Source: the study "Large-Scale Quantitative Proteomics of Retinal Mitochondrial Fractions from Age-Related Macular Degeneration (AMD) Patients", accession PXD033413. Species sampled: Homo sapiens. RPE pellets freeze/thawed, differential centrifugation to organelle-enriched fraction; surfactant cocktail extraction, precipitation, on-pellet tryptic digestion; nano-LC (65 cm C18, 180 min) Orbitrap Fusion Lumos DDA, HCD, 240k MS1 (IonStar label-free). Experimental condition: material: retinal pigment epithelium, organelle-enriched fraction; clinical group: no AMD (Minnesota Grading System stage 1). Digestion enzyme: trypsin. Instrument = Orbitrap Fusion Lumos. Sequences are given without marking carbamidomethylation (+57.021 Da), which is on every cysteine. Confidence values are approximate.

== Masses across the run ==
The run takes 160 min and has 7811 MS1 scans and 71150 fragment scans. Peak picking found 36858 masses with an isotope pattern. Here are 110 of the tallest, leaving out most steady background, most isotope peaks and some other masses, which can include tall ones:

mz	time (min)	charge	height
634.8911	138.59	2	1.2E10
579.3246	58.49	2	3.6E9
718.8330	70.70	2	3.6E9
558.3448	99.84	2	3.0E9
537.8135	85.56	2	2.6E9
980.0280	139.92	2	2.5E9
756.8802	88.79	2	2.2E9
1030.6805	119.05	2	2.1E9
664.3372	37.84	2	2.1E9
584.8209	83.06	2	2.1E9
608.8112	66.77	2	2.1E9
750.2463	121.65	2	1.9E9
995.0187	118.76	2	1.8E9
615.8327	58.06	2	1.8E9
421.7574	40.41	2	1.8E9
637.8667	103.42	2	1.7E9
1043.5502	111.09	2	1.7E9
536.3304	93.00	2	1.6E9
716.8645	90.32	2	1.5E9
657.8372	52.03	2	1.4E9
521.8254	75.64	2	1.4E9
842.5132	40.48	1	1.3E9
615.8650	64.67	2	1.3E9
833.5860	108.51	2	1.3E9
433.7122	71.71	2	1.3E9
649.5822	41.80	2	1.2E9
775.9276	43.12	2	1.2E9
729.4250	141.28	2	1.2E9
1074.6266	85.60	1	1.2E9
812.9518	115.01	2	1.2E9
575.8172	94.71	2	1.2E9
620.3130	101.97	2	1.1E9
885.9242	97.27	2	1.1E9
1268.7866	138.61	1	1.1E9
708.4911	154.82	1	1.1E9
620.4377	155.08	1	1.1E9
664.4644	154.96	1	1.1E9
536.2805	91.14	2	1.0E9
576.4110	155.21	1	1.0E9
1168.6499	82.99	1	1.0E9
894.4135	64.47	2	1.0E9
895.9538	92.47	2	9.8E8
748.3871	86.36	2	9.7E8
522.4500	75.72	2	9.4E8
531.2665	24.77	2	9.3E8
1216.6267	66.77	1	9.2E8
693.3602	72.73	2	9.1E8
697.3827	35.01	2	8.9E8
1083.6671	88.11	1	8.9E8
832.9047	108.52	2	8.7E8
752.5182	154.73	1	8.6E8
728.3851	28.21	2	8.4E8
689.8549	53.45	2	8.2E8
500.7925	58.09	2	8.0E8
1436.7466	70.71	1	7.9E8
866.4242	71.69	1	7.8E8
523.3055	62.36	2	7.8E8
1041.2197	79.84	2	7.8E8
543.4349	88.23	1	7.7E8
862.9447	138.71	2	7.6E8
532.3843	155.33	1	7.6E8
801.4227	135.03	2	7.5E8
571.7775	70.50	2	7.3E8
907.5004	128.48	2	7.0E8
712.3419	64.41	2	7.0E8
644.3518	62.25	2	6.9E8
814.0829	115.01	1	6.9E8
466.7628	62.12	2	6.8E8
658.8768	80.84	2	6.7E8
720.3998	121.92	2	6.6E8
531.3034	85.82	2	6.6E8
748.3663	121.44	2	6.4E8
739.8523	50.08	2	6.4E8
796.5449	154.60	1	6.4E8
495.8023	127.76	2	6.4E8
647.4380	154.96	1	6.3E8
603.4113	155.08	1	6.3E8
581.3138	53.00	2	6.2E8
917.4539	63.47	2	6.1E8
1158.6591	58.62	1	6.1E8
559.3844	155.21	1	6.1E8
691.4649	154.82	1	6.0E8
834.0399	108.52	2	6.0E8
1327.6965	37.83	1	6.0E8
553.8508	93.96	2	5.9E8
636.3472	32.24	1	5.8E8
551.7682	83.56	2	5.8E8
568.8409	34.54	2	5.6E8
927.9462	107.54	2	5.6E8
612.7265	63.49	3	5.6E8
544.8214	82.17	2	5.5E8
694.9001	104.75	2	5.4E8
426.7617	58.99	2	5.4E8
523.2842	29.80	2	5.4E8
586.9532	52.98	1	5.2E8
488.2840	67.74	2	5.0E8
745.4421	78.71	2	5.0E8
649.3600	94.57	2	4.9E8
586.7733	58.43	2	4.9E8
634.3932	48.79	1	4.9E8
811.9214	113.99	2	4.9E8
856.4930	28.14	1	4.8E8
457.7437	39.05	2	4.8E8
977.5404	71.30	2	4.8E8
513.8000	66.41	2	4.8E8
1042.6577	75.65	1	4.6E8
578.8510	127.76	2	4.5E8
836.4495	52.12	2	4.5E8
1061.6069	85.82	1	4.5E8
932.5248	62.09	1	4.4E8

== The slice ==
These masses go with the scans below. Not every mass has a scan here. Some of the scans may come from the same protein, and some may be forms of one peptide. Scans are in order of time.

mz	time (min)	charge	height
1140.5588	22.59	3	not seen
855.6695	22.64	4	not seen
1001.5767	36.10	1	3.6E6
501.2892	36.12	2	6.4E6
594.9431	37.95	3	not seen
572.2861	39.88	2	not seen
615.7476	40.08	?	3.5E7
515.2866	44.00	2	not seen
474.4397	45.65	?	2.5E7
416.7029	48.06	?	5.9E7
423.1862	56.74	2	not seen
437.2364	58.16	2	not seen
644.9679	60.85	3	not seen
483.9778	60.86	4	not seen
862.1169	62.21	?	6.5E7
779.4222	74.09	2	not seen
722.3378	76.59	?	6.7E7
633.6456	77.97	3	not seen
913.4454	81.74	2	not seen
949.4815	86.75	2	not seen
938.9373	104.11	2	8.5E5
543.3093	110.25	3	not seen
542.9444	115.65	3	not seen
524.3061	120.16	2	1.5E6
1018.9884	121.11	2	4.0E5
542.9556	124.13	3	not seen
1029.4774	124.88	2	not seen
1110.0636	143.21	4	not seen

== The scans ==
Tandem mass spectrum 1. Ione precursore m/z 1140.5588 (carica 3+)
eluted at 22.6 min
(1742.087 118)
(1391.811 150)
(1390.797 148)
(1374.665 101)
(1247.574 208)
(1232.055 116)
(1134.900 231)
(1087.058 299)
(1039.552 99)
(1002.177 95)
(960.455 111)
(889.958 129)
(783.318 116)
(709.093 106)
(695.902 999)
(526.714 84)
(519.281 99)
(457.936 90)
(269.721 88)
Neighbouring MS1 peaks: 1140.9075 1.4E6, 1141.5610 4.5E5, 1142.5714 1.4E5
Likeliest peptide: AQTDKETSEEKPPAEGSEDPKKPPRPQEGTR, tentative
Ions assigned:
* 695.902 = y12++
* 1087.058 = y20++
* 1134.900 = precursor-NH3+++
* 1247.574 = b11
* 1391.811 = y12 isotope
* 1390.797 = y12
* 889.958 = y16++
* 519.281 = y9++

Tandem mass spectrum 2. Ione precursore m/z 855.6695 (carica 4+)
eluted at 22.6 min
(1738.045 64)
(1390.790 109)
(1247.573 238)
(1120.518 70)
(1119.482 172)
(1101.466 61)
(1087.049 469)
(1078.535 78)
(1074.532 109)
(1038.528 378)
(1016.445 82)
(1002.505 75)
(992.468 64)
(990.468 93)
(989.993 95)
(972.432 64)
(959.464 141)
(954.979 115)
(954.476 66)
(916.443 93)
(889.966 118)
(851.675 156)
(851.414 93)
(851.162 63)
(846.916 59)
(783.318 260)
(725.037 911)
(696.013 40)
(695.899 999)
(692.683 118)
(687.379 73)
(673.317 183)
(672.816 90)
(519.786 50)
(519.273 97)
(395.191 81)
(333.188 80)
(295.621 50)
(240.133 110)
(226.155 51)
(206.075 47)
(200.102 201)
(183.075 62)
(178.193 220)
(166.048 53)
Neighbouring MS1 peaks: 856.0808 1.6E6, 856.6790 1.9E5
Likeliest peptide: AQTDKETSEEKPPAEGSEDPKKPPRPQEGTR, fairly confident
Ions assigned:
* 695.899 = y12++
* 725.037 = y20+++
* 1087.049 = y20++
* 1038.528 = y19++
* 1247.573 = b11
* 200.102 = b2
* 673.317 = b6
* 1119.482 = b10
* 959.464 = y26+++
* 889.966 = y16++
* 692.683 = y19+++
* 954.979 = y17++ isotope
* 1390.790 = y12
* 519.273 = y9++
* 989.993 = y18++
* 916.443 = y25+++
* 851.414 = precursor-NH3++++
* 672.816 = b12++
* 395.191 = int(PPAE)
* 333.188 = y3
* 1078.535 = y20-NH3++
* 687.379 = y12-NH3++
* 954.476 = y17++
* 972.432 = b9-H2O
* 851.162 = precursor-H2O++++
* 183.075 = b2-NH3
* 1101.466 = b10-H2O
* 226.155 = int(KP)

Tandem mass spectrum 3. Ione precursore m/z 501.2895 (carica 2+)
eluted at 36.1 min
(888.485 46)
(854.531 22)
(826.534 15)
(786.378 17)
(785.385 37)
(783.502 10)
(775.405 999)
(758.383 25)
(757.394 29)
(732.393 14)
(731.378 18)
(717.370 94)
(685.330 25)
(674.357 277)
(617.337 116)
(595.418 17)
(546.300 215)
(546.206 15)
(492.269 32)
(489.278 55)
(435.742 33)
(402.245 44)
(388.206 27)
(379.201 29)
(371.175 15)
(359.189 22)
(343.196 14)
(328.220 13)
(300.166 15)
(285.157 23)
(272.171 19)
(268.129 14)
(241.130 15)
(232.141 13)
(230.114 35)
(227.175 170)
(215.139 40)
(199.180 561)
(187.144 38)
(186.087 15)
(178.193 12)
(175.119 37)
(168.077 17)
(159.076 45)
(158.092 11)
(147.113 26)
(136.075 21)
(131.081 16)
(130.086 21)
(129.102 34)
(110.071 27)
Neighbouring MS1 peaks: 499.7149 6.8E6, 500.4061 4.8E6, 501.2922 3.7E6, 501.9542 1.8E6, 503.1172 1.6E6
Likeliest peptide: LLTENQRK, fairly confident
Ions assigned:
* 775.405 = y6
* 199.180 = a2
* 674.357 = y5
* 227.175 = b2
* 888.485 = y7
* 215.139 = int(LT)
* 187.144 = int(LT-CO)
* 129.102 = y1-H2O
* 435.742 = y7-H2O++
* 379.201 = y6-H2O++
* 757.394 = y6-H2O
* 388.206 = y6++
* 147.113 = y1
* 758.383 = y6-NH3
* 130.086 = y1-NH3
* 328.220 = b3

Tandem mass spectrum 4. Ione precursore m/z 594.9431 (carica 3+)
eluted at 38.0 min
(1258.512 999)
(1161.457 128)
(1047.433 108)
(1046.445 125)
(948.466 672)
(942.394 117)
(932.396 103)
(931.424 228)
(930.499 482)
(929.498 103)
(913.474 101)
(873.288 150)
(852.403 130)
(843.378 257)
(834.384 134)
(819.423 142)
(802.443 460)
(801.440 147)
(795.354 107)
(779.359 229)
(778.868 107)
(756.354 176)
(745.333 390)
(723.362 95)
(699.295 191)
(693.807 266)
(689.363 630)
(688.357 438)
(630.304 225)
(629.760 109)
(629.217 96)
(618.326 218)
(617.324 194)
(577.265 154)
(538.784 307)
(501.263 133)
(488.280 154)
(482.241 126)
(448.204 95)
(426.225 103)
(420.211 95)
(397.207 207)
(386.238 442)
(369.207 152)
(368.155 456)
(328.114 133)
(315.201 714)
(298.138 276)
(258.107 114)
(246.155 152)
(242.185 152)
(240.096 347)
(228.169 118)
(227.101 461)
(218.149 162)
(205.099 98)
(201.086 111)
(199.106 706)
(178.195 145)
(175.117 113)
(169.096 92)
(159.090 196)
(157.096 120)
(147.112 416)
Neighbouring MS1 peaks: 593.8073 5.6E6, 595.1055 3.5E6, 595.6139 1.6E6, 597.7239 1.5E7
Likeliest peptide: PEAVKPDDWDEDAPAK, confident
Ions assigned:
* 1258.512 = y11
* 315.201 = y3
* 199.106 = a2
* 227.101 = b2
* 386.238 = y4
* 147.112 = y1
* 745.333 = y7
* 298.138 = b3
* 693.807 = y12++
* 843.378 = y15++
* 931.424 = y8
* 630.304 = y6
* 397.207 = b4
* 159.090 = imm. W
* 699.295 = b12++
* 218.149 = y2
* 577.265 = b10++
* 369.207 = y4-NH3
* 834.384 = b8-H2O
* 328.114 = int(PDD)
* 501.263 = y5
* 852.403 = b8
* 1161.457 = y10
* 1046.445 = y9
* 228.169 = int(VK)
* 201.086 = int(EA)
* 629.760 = y11++
* 778.868 = y14++
* 629.217 = int(PDDWD)
* 169.096 = int(AP)

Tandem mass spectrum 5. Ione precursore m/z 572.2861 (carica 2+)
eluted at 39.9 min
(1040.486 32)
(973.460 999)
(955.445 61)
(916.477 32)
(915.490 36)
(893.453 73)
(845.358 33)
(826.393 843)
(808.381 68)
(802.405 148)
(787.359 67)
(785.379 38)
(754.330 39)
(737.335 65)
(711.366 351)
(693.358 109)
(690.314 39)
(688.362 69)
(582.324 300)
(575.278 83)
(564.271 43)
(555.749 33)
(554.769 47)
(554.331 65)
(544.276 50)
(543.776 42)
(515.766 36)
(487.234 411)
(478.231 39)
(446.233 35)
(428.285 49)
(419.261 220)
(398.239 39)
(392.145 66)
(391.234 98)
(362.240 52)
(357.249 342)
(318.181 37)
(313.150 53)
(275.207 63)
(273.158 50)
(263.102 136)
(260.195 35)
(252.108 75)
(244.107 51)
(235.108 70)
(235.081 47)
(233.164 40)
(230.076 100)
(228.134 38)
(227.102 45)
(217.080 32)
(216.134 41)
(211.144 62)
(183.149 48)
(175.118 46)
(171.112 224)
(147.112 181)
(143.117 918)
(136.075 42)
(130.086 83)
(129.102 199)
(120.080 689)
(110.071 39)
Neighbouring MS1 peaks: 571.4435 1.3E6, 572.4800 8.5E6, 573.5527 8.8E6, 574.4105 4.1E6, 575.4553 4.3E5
Likeliest peptide: GLFDEYGSKK, confident
Ions assigned:
* 973.460 = y8
* 143.117 = a2
* 826.393 = y7
* 120.080 = imm. F
* 487.234 = y8++
* 711.366 = y6
* 582.324 = y5
* 171.112 = b2
* 419.261 = y4
* 129.102 = y1-H2O
* 147.112 = y1
* 263.102 = int(FD)
* 693.358 = y6-H2O
* 130.086 = y1-NH3
* 235.108 = int(FD-CO)
* 808.381 = y7-H2O
* 392.145 = int(FDE)
* 275.207 = y2
* 955.445 = y8-H2O
* 362.240 = y3
* 544.276 = y9++ isotope
* 273.158 = int(GSK)
* 136.075 = imm. Y
* 543.776 = y9++
* 216.134 = int(SK)
* 478.231 = y8-H2O++
* 318.181 = b3

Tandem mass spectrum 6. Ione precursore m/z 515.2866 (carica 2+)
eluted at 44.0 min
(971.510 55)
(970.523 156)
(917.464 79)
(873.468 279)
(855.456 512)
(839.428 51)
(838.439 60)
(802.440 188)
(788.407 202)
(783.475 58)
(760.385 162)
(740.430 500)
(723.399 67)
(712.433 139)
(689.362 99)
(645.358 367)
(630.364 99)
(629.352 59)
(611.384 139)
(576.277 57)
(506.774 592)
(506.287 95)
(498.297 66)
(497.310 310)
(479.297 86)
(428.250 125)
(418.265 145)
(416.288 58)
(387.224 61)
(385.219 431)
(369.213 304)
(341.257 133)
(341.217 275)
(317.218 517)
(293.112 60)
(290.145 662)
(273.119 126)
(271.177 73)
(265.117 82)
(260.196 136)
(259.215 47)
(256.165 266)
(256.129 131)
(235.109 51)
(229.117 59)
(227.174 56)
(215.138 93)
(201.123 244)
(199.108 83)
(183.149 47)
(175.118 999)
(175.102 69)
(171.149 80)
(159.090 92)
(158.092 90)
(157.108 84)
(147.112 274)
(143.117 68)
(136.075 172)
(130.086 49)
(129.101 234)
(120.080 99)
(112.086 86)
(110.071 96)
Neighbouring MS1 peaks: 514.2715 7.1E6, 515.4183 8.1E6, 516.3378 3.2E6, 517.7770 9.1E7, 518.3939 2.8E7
Likeliest peptide: RLDLLEDR, confident
Ions assigned:
* 175.118 = y1
* 290.145 = y2
* 506.774 = precursor-NH3++
* 855.456 = b7
* 740.430 = b6
* 385.219 = b3
* 645.358 = y5
* 873.468 = y7
* 201.123 = int(LD-CO)
* 760.385 = y6
* 611.384 = b5
* 712.433 = a6
* 273.119 = y2-NH3
* 506.287 = precursor-H2O++
* 158.092 = y1-NH3
* 112.086 = imm. R-NH3
* 157.108 = y1-H2O
* 723.399 = b6-NH3
* 498.297 = b4
* 838.439 = b7-NH3
* 229.117 = int(LD)
* 227.174 = int(LL)

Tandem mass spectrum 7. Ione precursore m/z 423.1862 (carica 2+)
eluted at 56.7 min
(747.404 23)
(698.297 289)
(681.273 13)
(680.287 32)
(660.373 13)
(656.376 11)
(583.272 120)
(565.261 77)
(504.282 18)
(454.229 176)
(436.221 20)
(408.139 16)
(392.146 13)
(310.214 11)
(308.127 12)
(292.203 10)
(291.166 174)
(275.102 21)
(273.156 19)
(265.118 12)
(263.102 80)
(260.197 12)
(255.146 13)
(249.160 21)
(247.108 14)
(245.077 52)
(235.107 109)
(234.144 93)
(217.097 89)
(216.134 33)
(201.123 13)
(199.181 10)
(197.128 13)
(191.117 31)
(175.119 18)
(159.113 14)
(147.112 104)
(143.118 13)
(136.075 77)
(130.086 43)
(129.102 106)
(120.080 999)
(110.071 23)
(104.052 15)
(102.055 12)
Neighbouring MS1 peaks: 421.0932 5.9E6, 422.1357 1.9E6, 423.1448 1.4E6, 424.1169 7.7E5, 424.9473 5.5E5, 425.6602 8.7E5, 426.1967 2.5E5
Likeliest peptide: FDEYGSK, confident
Ions assigned:
* 120.080 = imm. F
* 698.297 = y6
* 454.229 = y4
* 291.166 = y3
* 583.272 = y5
* 235.107 = a2
* 129.102 = y1-H2O
* 147.112 = y1
* 234.144 = y2
* 263.102 = b2
* 136.075 = imm. Y
* 565.261 = y5-H2O
* 245.077 = int(DE)
* 130.086 = y1-NH3
* 216.134 = y2-H2O
* 680.287 = y6-H2O
* 436.221 = y4-H2O
* 273.156 = y3-H2O
* 408.139 = int(DEY)
* 392.146 = b3
* 681.273 = y6-NH3
* 102.055 = imm. E

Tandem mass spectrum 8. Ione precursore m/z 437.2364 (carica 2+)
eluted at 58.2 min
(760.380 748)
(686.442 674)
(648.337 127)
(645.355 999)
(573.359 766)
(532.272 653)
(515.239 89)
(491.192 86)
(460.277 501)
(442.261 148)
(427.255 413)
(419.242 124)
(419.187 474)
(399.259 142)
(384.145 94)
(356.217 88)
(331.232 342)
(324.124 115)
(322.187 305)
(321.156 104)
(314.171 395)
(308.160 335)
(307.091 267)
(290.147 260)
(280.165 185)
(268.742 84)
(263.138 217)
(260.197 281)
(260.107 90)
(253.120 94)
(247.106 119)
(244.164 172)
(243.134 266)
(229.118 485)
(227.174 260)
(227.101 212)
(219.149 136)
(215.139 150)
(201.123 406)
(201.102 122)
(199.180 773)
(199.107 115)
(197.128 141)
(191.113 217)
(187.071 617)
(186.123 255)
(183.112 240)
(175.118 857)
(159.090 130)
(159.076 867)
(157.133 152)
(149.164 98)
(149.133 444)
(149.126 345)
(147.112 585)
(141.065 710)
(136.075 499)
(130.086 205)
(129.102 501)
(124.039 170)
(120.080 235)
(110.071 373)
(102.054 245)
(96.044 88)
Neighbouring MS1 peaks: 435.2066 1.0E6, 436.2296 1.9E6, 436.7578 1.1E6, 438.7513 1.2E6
Compared with scan 6, the neutral mass is about 156.10 Da lighter. Recurring here: scan 6's y1, y2, y5 and y6. Shifted by that mass: that scan's b3 to 229.118 (b2 here).
Likeliest peptide: LDLLEDR, confident
Ions assigned:
* 645.355 = y5
* 175.118 = y1
* 760.380 = y6
* 532.272 = y4
* 229.118 = b2
* 419.187 = y3
* 201.123 = a2
* 290.147 = y2
* 102.054 = imm. E
* 515.239 = y4-NH3
* 356.217 = int(LLE)

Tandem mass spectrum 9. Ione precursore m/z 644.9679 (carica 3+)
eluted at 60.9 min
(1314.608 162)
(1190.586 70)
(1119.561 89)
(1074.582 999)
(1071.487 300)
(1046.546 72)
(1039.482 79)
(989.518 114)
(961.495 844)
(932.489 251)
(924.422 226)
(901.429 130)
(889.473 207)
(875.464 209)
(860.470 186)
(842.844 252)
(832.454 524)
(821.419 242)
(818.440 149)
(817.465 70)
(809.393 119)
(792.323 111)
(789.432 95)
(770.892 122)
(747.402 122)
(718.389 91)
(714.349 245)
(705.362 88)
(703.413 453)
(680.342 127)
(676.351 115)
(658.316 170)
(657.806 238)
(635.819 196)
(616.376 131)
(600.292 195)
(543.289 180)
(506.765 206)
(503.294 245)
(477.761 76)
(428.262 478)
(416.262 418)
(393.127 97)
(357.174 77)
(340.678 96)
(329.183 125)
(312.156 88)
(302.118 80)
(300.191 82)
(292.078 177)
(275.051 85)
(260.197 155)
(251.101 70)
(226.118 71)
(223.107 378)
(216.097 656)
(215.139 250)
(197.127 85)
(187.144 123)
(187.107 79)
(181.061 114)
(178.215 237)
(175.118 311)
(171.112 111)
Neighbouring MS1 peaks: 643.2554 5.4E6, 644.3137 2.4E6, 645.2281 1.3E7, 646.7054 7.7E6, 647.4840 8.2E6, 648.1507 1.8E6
Likeliest peptide: MCTLIDKFDEHDGPVR, confident
Ions assigned:
* 428.262 = y4
* 175.118 = y1
* 1071.487 = y9
* 714.349 = y12++
* 821.419 = y14++
* 657.806 = y11++
* 924.422 = y8
* 600.292 = y10++
* 543.289 = y5
* 292.078 = b2
* 1314.608 = y11
* 901.429 = y15++
* 680.342 = y6
* 770.892 = y13++
* 809.393 = y7
* 393.127 = b3
* 340.678 = y6++
Looks chimeric with: VAEEAIEEAISK, charge 2, m/z 644.83; its peaks: b2 171.112, y6 676.351, y7 789.432, y8 860.470, y9 989.518

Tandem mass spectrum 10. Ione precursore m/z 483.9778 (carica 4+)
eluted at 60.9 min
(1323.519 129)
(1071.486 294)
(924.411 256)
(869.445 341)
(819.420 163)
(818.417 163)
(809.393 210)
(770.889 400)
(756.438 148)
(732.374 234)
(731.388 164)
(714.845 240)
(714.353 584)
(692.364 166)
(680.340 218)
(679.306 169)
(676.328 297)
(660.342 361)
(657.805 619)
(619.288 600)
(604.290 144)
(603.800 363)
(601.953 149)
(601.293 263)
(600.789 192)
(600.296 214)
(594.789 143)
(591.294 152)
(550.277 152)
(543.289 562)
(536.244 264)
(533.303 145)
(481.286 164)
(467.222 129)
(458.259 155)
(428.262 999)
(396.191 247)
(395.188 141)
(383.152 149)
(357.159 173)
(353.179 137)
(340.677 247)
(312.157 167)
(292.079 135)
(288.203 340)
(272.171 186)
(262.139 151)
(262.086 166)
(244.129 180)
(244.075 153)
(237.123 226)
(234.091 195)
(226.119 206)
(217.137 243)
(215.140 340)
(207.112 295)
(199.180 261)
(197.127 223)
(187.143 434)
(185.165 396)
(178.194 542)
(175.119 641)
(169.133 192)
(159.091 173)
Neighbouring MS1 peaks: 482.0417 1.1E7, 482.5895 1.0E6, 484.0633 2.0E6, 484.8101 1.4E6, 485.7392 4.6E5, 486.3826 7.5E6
The same neutral mass as scan 9, in a different charge state and at about the same time. The peaks in common include that scan's y6++, y7, y8, y9, y10++, y11++, y12++ and y13++.
Likeliest peptide: MCTLIDKFDEHDGPVR, confident
Ions assigned:
* 428.262 = y4
* 175.119 = y1
* 657.805 = y11++
* 619.288 = b5
* 714.353 = y12++
* 543.289 = y5
* 187.143 = int(TL-CO)
* 770.889 = y13++
* 215.140 = int(TL)
* 1071.486 = y9
* 536.244 = y9++
* 601.293 = y15+++
* 924.411 = y8
* 396.191 = y7-H2O++
* 340.677 = y6++
* 197.127 = int(PV)
* 680.340 = y6
* 600.296 = y10++
* 809.393 = y7
* 234.091 = int(CT-CO)
* 169.133 = int(PV-CO)
* 244.129 = int(DK)
* 262.086 = int(CT)
* 244.075 = int(CT-H2O)
* 591.294 = y10-H2O++
* 292.079 = b2

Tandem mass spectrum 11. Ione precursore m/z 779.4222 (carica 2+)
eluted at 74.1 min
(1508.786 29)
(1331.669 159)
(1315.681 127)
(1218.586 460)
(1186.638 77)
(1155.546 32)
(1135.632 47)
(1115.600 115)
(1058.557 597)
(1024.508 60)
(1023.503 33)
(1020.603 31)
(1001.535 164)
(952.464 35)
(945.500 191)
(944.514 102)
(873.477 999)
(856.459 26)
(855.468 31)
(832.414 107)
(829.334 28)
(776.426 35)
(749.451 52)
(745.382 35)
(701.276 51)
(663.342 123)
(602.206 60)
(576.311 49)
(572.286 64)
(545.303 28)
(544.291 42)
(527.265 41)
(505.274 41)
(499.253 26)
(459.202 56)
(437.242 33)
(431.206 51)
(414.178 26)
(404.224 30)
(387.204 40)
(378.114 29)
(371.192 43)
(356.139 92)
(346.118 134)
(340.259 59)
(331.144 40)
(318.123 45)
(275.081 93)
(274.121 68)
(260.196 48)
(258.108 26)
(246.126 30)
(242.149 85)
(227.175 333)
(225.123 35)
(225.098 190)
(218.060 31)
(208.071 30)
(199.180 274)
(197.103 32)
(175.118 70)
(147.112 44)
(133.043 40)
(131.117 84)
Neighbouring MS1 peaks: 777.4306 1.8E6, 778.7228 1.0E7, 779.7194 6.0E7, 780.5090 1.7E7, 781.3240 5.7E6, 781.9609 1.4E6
Likeliest peptide: LLLCGGAPLSATTQR, confident
Ions assigned:
* 873.477 = y8
* 1058.557 = y11
* 1218.586 = y12
* 227.175 = b2
* 199.180 = a2
* 1001.535 = y10
* 1331.669 = y13
* 346.118 = int(CGGA)
* 663.342 = y6
* 944.514 = y9
* 275.081 = int(CGG)
* 175.118 = y1
* 274.121 = int(LC)
* 340.259 = b3
* 576.311 = y5
* 505.274 = y4
* 133.043 = imm. C(cam)
* 331.144 = int(LCG)
* 387.204 = int(LLC)
* 776.426 = y7
* 437.242 = y8++
* 218.060 = int(CG)
* 855.468 = y8-H2O
* 404.224 = y3
* 246.126 = int(LC-CO)
* 856.459 = y8-NH3
Looks chimeric with: SHMMDVQGSTQDSAIKDFVLK, charge 3, m/z 779.71; its peaks: y1 147.112, b2 225.098, y2 260.196, b3 356.139, b5 602.206, b6 701.276, y6 749.451, b7 829.334, y9 1020.603, y10 1135.632, y14 1508.786

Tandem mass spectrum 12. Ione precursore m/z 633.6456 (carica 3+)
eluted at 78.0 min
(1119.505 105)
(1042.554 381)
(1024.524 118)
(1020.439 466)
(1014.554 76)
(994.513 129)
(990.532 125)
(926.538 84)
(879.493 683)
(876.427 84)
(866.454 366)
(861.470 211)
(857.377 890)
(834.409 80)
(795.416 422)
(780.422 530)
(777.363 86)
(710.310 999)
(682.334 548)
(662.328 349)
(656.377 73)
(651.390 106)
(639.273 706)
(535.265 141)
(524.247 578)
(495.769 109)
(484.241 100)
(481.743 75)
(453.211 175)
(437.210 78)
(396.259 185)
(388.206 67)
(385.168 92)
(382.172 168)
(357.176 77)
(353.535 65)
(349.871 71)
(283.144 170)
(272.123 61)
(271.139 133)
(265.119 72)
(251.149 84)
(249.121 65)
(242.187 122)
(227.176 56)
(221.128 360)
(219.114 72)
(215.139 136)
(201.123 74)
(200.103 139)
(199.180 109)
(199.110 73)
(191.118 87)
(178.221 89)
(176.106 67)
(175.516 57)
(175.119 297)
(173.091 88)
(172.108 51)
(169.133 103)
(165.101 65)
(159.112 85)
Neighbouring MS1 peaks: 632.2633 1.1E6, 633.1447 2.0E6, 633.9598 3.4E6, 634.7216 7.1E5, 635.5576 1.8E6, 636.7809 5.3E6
Likeliest peptide: KAPVPTGEVYFADSFDR, confident
Ions assigned:
* 710.310 = y6
* 857.377 = y7
* 639.273 = y5
* 879.493 = b9
* 524.247 = y4
* 780.422 = b8
* 1020.439 = y8
* 1042.554 = b10
* 175.119 = y1
* 396.259 = b4
* 1119.505 = y9
* 484.241 = int(PTGEV)
* 385.168 = int(PTGE)
* 191.118 = int(FA-CO)
* 437.210 = y3
* 1014.554 = a10
* 219.114 = int(FA)

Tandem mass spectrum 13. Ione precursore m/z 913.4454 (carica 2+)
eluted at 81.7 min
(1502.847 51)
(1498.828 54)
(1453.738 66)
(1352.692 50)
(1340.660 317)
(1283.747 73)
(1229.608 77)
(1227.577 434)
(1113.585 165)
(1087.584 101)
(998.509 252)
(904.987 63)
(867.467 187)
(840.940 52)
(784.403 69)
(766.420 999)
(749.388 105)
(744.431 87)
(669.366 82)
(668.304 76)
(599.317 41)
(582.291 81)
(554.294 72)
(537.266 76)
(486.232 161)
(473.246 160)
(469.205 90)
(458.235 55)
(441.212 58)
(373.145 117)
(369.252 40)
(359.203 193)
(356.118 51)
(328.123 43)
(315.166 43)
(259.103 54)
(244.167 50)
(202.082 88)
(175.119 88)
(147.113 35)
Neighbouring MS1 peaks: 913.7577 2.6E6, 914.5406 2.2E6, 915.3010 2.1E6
Likeliest peptide: NSGNLLNDMTPPVNPSR, confident
Ions assigned:
* 766.420 = y7
* 1227.577 = y11
* 1340.660 = y12
* 998.509 = y9
* 359.203 = y3
* 867.467 = y8
* 486.232 = b5
* 473.246 = y4
* 373.145 = b4
* 749.388 = y7-NH3
* 469.205 = b5-NH3
* 175.119 = y1
* 202.082 = b2
* 669.366 = y6
* 582.291 = b6-NH3
* 784.403 = y14++
* 1453.738 = y13
* 458.235 = a5
* 259.103 = b3
* 356.118 = b4-NH3
* 599.317 = b6

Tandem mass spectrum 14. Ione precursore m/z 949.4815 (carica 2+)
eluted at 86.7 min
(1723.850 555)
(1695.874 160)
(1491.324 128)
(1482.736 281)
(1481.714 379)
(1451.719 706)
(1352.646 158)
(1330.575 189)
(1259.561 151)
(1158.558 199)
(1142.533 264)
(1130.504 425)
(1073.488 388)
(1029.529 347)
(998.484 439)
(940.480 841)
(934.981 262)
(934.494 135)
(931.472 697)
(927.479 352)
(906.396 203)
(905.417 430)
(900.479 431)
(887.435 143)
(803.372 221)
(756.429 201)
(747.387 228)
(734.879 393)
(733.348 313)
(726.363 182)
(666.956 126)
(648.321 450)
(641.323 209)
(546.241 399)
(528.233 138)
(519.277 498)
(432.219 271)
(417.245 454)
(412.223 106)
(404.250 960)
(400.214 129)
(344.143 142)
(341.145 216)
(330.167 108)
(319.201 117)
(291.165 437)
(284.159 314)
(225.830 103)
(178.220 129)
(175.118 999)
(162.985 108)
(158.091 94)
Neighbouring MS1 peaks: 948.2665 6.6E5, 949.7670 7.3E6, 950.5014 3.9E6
Likeliest peptide: LSTQPGREEGSPLELER, fairly confident
Ions assigned:
* 175.118 = y1
* 940.480 = precursor-H2O++
* 1451.719 = y13-NH3
* 1723.850 = b16
* 417.245 = y3
* 998.484 = b9
* 900.479 = y8
* 734.879 = y13++
* 1481.714 = b14
* 1029.529 = y9
* 284.159 = b3-H2O
* 1142.533 = b11
* 756.429 = y6
* 1158.558 = y10
* 726.363 = y13-NH3++
* 400.214 = y3-NH3
* 412.223 = b4-H2O
* 158.091 = y1-NH3

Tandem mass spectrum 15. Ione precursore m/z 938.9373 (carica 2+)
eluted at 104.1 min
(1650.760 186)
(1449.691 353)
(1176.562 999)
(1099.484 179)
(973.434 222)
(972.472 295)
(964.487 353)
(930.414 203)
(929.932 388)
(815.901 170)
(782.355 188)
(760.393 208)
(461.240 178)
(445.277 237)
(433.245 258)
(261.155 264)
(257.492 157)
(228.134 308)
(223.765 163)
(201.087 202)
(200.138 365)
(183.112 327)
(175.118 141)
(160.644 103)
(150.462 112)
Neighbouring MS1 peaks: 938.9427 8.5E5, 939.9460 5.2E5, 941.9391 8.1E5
Likeliest peptide: QVAEGSEPDGFWEALGGK, fairly confident
Ions assigned:
* 1176.562 = y11
* 929.932 = precursor-H2O++
* 200.138 = a2
* 964.487 = y9
* 228.134 = b2
* 261.155 = y3
* 445.277 = y5
* 760.393 = y7
* 930.414 = precursor-NH3++
* 201.087 = int(AE)
* 1099.484 = b11-H2O

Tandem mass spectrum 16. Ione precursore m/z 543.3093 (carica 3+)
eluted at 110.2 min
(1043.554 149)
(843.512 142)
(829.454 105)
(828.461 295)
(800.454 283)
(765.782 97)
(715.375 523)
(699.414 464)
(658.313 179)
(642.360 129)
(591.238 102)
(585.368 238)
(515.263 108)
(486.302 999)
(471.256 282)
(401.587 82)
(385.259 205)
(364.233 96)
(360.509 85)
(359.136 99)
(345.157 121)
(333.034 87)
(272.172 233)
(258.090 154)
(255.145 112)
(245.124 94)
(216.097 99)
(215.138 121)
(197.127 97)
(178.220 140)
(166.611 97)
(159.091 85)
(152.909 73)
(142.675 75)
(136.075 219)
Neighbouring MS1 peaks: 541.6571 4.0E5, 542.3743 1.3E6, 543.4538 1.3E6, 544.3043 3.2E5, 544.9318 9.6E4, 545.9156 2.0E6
Likeliest peptide: KN[+0.9840]NLPFLTNVTLPR, tentative or KNN[+0.9840]LPFLTNVTLPR, tentative
Positional isomers that this scan does not fully resolve.
Ions assigned for the leading candidate:
* 486.302 = y4
* 715.375 = b6
* 699.414 = y6
* 828.461 = b7
* 800.454 = y7
* 471.256 = b4
* 585.368 = y5
* 272.172 = y2
* 385.259 = y3
* 1043.554 = b9
* 215.138 = int(LT)
* 255.145 = y2-NH3
* 216.097 = int(TN)
* 197.127 = int(LT-H2O)

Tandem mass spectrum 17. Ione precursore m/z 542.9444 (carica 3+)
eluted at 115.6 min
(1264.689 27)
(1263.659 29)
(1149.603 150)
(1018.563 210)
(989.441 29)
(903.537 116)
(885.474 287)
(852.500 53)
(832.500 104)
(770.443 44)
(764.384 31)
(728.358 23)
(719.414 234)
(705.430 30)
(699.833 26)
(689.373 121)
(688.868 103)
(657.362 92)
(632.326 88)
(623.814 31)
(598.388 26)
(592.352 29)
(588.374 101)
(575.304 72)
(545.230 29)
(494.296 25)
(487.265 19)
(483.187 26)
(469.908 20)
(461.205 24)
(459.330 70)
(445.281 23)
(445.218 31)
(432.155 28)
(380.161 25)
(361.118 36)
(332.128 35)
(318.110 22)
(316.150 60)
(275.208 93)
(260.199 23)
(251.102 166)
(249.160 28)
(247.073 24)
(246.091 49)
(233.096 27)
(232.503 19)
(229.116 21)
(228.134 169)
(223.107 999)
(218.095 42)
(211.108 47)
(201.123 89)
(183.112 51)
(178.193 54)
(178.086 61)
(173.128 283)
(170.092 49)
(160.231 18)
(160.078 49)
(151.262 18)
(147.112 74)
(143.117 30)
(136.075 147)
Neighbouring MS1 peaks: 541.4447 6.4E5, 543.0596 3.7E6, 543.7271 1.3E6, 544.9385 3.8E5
Likeliest peptide: SYLNMDAIMEAIKK, confident
Ions assigned:
* 223.107 = a2
* 719.414 = y6
* 1018.563 = y9
* 228.134 = int(LN)
* 251.102 = b2
* 1149.603 = y10
* 136.075 = imm. Y
* 689.373 = y12++ isotope
* 903.537 = y8
* 832.500 = y7
* 688.868 = y12++
* 588.374 = y5
* 275.208 = y2
* 632.326 = y11++
* 147.112 = y1
* 575.304 = y10++
* 459.330 = y4
* 246.091 = int(NM)
* 218.095 = int(NM-CO)
* 361.118 = int(NMD)
* 332.128 = int(MEA)
* 623.814 = y11-NH3++
* 432.155 = int(NMDA)
* 247.073 = int(MD)
* 461.205 = b4-NH3
* 318.110 = int(MDA)
Looks chimeric with: MTFLFANLK, charge 2, m/z 542.80; its peaks: b2 233.096, y2 260.199, b3 380.161, y4 445.281, y6 705.430, y7 852.500

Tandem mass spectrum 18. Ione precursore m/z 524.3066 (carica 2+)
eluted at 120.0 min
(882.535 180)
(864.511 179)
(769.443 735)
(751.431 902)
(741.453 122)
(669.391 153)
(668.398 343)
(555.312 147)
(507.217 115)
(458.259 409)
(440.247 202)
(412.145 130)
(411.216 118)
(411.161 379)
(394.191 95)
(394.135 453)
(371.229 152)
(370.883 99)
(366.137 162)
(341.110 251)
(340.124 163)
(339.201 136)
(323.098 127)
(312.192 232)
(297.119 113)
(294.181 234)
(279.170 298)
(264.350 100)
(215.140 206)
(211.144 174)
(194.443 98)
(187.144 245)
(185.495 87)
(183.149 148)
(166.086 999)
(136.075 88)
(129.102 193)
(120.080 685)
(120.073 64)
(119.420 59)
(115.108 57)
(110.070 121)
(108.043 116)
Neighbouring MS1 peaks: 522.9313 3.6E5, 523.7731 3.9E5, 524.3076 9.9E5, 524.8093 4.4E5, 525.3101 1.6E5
Likeliest peptide: DKLTPITIF, confident
Ions assigned:
* 166.086 = y1
* 751.431 = b7-H2O
* 769.443 = b7
* 120.080 = imm. F
* 458.259 = b4
* 668.398 = b6
* 279.170 = y2
* 187.144 = int(LT-CO)
* 294.181 = int(LTP-H2O)
* 312.192 = int(LTP)
* 215.140 = int(LT)
* 440.247 = b4-H2O
* 882.535 = b8
* 864.511 = b8-H2O
* 211.144 = int(PI)
* 183.149 = int(PI-CO)
* 555.312 = b5
* 339.201 = b3-H2O
* 741.453 = a7

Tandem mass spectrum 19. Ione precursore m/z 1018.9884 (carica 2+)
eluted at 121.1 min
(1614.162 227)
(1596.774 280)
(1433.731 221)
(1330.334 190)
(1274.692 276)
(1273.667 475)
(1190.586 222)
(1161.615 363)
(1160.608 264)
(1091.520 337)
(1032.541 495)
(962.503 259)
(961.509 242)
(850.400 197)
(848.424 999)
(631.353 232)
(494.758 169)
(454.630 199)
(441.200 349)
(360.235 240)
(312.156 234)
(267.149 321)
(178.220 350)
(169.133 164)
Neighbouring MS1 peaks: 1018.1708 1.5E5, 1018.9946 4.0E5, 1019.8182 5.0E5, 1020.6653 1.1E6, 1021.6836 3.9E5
Likeliest peptide: PVDEYCIQALPEFDGKR, confident
Ions assigned:
* 848.424 = y7
* 1032.541 = y9
* 1273.667 = y11
* 1161.615 = y10 isotope
* 441.200 = b4
* 1596.774 = y13
* 1160.608 = y10
* 961.509 = y8
* 360.235 = y3
* 312.156 = b3
* 1433.731 = y12
* 169.133 = a2

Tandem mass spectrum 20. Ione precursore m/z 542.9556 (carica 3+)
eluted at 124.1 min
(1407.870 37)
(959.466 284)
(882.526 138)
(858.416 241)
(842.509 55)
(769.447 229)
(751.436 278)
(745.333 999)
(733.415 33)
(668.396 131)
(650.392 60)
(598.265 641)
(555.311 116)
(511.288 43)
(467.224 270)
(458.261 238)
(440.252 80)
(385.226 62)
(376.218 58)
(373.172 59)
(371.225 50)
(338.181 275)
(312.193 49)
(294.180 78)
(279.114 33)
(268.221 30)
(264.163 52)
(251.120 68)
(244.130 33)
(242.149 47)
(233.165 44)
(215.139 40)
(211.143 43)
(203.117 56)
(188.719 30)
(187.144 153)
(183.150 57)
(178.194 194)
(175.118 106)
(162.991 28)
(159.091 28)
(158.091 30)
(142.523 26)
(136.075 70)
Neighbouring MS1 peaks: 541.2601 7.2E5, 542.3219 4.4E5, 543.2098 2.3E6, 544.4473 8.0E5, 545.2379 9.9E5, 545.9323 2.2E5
Against scan 18, this peptide measures about 579.25 Da heavier. The peaks in common include scan 18's b4, b5, b6, b7 and b8. Moved by the same mass: that scan's y1 to 745.333 (y5 here), y2 to 858.416 (y6 here).
Likeliest peptide: DKLTPITIFMEYR, confident
Ions assigned:
* 745.333 = y5
* 598.265 = y4
* 959.466 = y7
* 751.436 = b7-H2O
* 338.181 = y2
* 467.224 = y3
* 858.416 = y6
* 458.261 = b4
* 769.447 = b7
* 187.144 = int(LT-CO)
* 882.526 = b8
* 668.396 = b6
* 555.311 = b5
* 175.118 = y1
* 440.252 = b4-H2O
* 294.180 = int(LTP-H2O)
* 136.075 = imm. Y
* 251.120 = int(FM-CO)
* 385.226 = b7++
* 650.392 = b6-H2O
* 373.172 = y5++
* 376.218 = b7-H2O++
* 183.150 = int(PI-CO)
* 312.193 = int(LTP)
* 211.143 = int(PI)
* 215.139 = int(LT)
* 244.130 = b2
* 279.114 = int(FM)
* 158.091 = y1-NH3

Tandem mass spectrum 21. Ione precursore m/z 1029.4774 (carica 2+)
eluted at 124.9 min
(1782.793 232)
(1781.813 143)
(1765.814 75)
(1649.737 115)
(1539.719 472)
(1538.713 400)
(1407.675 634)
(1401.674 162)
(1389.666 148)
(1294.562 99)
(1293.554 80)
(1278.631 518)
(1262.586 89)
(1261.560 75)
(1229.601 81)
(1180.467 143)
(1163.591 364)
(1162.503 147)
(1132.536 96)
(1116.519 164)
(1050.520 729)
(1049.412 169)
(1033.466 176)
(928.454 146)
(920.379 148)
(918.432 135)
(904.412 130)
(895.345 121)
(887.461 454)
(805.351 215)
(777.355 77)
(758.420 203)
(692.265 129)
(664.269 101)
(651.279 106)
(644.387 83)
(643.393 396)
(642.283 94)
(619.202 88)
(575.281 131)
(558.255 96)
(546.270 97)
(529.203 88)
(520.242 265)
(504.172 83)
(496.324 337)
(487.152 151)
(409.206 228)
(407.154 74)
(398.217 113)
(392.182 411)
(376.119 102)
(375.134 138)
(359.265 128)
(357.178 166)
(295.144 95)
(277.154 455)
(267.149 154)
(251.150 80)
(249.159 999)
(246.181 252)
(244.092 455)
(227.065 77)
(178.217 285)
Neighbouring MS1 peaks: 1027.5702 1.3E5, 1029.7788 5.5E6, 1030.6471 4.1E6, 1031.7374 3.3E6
Likeliest peptide: YLDQMEDLYEDFHIVK, confident
Ions assigned:
* 249.159 = a2
* 1050.520 = y8
* 1407.675 = y11
* 1278.631 = y10
* 1539.719 = y12 isotope
* 244.092 = int(DQ)
* 277.154 = b2
* 887.461 = y7
* 392.182 = b3
* 1538.713 = y12
* 643.393 = y5
* 496.324 = y4
* 520.242 = b4
* 246.181 = y2
* 758.420 = y6
* 357.178 = int(LDQ)
* 1389.666 = y11-H2O
* 1781.813 = y14
* 375.134 = int(DQM)
* 359.265 = y3
* 895.345 = b7
* 1649.737 = y13-NH3
* 398.217 = int(FHI)
* 651.279 = b5
* 376.119 = int(MED)
* 529.203 = int(EDFH)
* 504.172 = int(DQME)
* 251.150 = int(HI)

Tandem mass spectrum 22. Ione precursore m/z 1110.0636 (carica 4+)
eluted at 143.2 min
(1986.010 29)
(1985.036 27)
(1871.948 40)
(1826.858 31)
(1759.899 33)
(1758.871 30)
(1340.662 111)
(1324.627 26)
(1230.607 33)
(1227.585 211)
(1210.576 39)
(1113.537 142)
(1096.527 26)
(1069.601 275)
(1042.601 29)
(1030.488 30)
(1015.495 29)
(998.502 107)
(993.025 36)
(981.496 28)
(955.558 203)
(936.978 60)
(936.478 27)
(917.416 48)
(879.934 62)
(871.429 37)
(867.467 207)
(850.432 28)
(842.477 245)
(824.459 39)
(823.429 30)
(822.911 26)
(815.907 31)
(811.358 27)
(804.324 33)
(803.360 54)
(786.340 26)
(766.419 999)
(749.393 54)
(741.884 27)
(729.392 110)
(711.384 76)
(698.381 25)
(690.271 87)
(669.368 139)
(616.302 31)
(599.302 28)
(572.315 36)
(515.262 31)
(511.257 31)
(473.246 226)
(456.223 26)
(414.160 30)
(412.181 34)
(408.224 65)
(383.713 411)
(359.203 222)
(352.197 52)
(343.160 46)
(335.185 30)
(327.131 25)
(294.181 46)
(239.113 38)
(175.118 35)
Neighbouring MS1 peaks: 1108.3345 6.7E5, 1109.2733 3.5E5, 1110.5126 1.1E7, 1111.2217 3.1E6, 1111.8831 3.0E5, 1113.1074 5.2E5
Against scan 13, this peptide measures about 2611.35 Da heavier. The peaks in common include that scan's y3, y4, y6, y7, y8, y9, y11 and y12.
Likeliest peptide: THLYTLILNPDNSFEILVDQSVVNSGNLLNDMTPPVNPSR, confident
Ions assigned:
* 766.419 = y7
* 383.713 = y7++
* 1069.601 = b9
* 842.477 = b7
* 473.246 = y4
* 359.203 = y3
* 1227.585 = y11
* 867.467 = y8
* 955.558 = b8
* 1113.537 = y10
* 669.368 = y6
* 1340.662 = y12
* 729.392 = b6
* 998.502 = y9
* 690.271 = int(PDNSFE)
* 711.384 = b6-H2O
* 408.224 = int(PPVN)
* 879.934 = b15++
* 749.393 = y7-NH3
* 352.197 = b3
* 294.181 = int(PPV)
* 343.160 = int(VDQ)
* 1871.948 = b16
* 824.459 = b7-H2O
* 239.113 = b2
* 871.429 = b15-NH3++
* 993.025 = b17++
* 572.315 = y5
* 175.118 = y1
* 616.302 = b5
* 515.262 = b4
* 335.185 = y6++
* 1758.871 = b15
* 414.160 = int(PDNS)
* 850.432 = y8-NH3
* 1985.036 = b17
* 741.884 = b13++
* 936.478 = b16++
* 456.223 = y4-NH3
* 327.131 = int(NPD)

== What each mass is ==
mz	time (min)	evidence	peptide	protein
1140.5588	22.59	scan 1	AQTDKETSEEKPPAEGSEDPKKPPRPQEGTR (uncertain)	TEX2, if the peptide is right
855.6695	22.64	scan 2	AQTDKETSEEKPPAEGSEDPKKPPRPQEGTR	TEX2
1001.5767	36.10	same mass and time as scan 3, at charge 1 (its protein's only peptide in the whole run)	LLTENQRK	SETX (rests on one peptide)
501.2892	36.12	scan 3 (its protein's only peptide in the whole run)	LLTENQRK	SETX (rests on one peptide)
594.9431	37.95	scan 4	PEAVKPDDWDEDAPAK	CANX
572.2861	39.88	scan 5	GLFDEYGSKK	HSP90B1 (or a close relative)
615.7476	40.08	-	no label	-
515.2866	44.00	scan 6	RLDLLEDR	GANAB
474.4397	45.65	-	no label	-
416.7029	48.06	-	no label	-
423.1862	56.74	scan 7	FDEYGSK	HSP90B1 (or a close relative)
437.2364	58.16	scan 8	LDLLEDR	GANAB
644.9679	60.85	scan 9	MCTLIDKFDEHDGPVR	COPA
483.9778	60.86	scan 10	MCTLIDKFDEHDGPVR	COPA
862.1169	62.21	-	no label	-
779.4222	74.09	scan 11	LLLCGGAPLSATTQR	ACSL3
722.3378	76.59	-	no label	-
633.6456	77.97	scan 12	KAPVPTGEVYFADSFDR	CANX
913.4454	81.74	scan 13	NSGNLLNDMTPPVNPSR	CANX
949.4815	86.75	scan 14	LSTQPGREEGSPLELER	SLC3A2
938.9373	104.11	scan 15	QVAEGSEPDGFWEALGGK	GSN
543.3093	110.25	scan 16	KN[+0.9840]NLPFLTNVTLPR (site uncertain)	LPGAT1
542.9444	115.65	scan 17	SYLNMDAIMEAIKK	PCCA
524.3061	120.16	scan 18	DKLTPITIF	ITGAV
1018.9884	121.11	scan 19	PVDEYCIQALPEFDGKR	HSP90B1
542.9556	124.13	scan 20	DKLTPITIFMEYR	ITGAV
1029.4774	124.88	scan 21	YLDQMEDLYEDFHIVK	GET3
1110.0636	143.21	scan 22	THLYTLILNPDNSFEILVDQSVVNSGNLLNDMTPPVNPSR	CANX

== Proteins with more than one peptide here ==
- Scans 4, 12, 13 and 22: 4 peptides of Calnexin (CANX, P27824). These scans cover residues 61-77, 235-274 and 296-311 of its 592 residues.
- Scans 5, 7 and 19: 3 peptides of Endoplasmin (HSP90B1, P14625). These scans cover residues 396-405 and 571-587 of its 803 residues. 2 of the peptides could also come from a close relative.
- Scans 6 and 8: 2 peptides of Neutral alpha-glucosidase AB (GANAB, Q14697). These scans cover residues 157-164 of its 944 residues.
- Scans 18 and 20: 2 peptides of Integrin alpha-V (ITGAV, P06756). These scans cover residues 580-592 of its 1048 residues.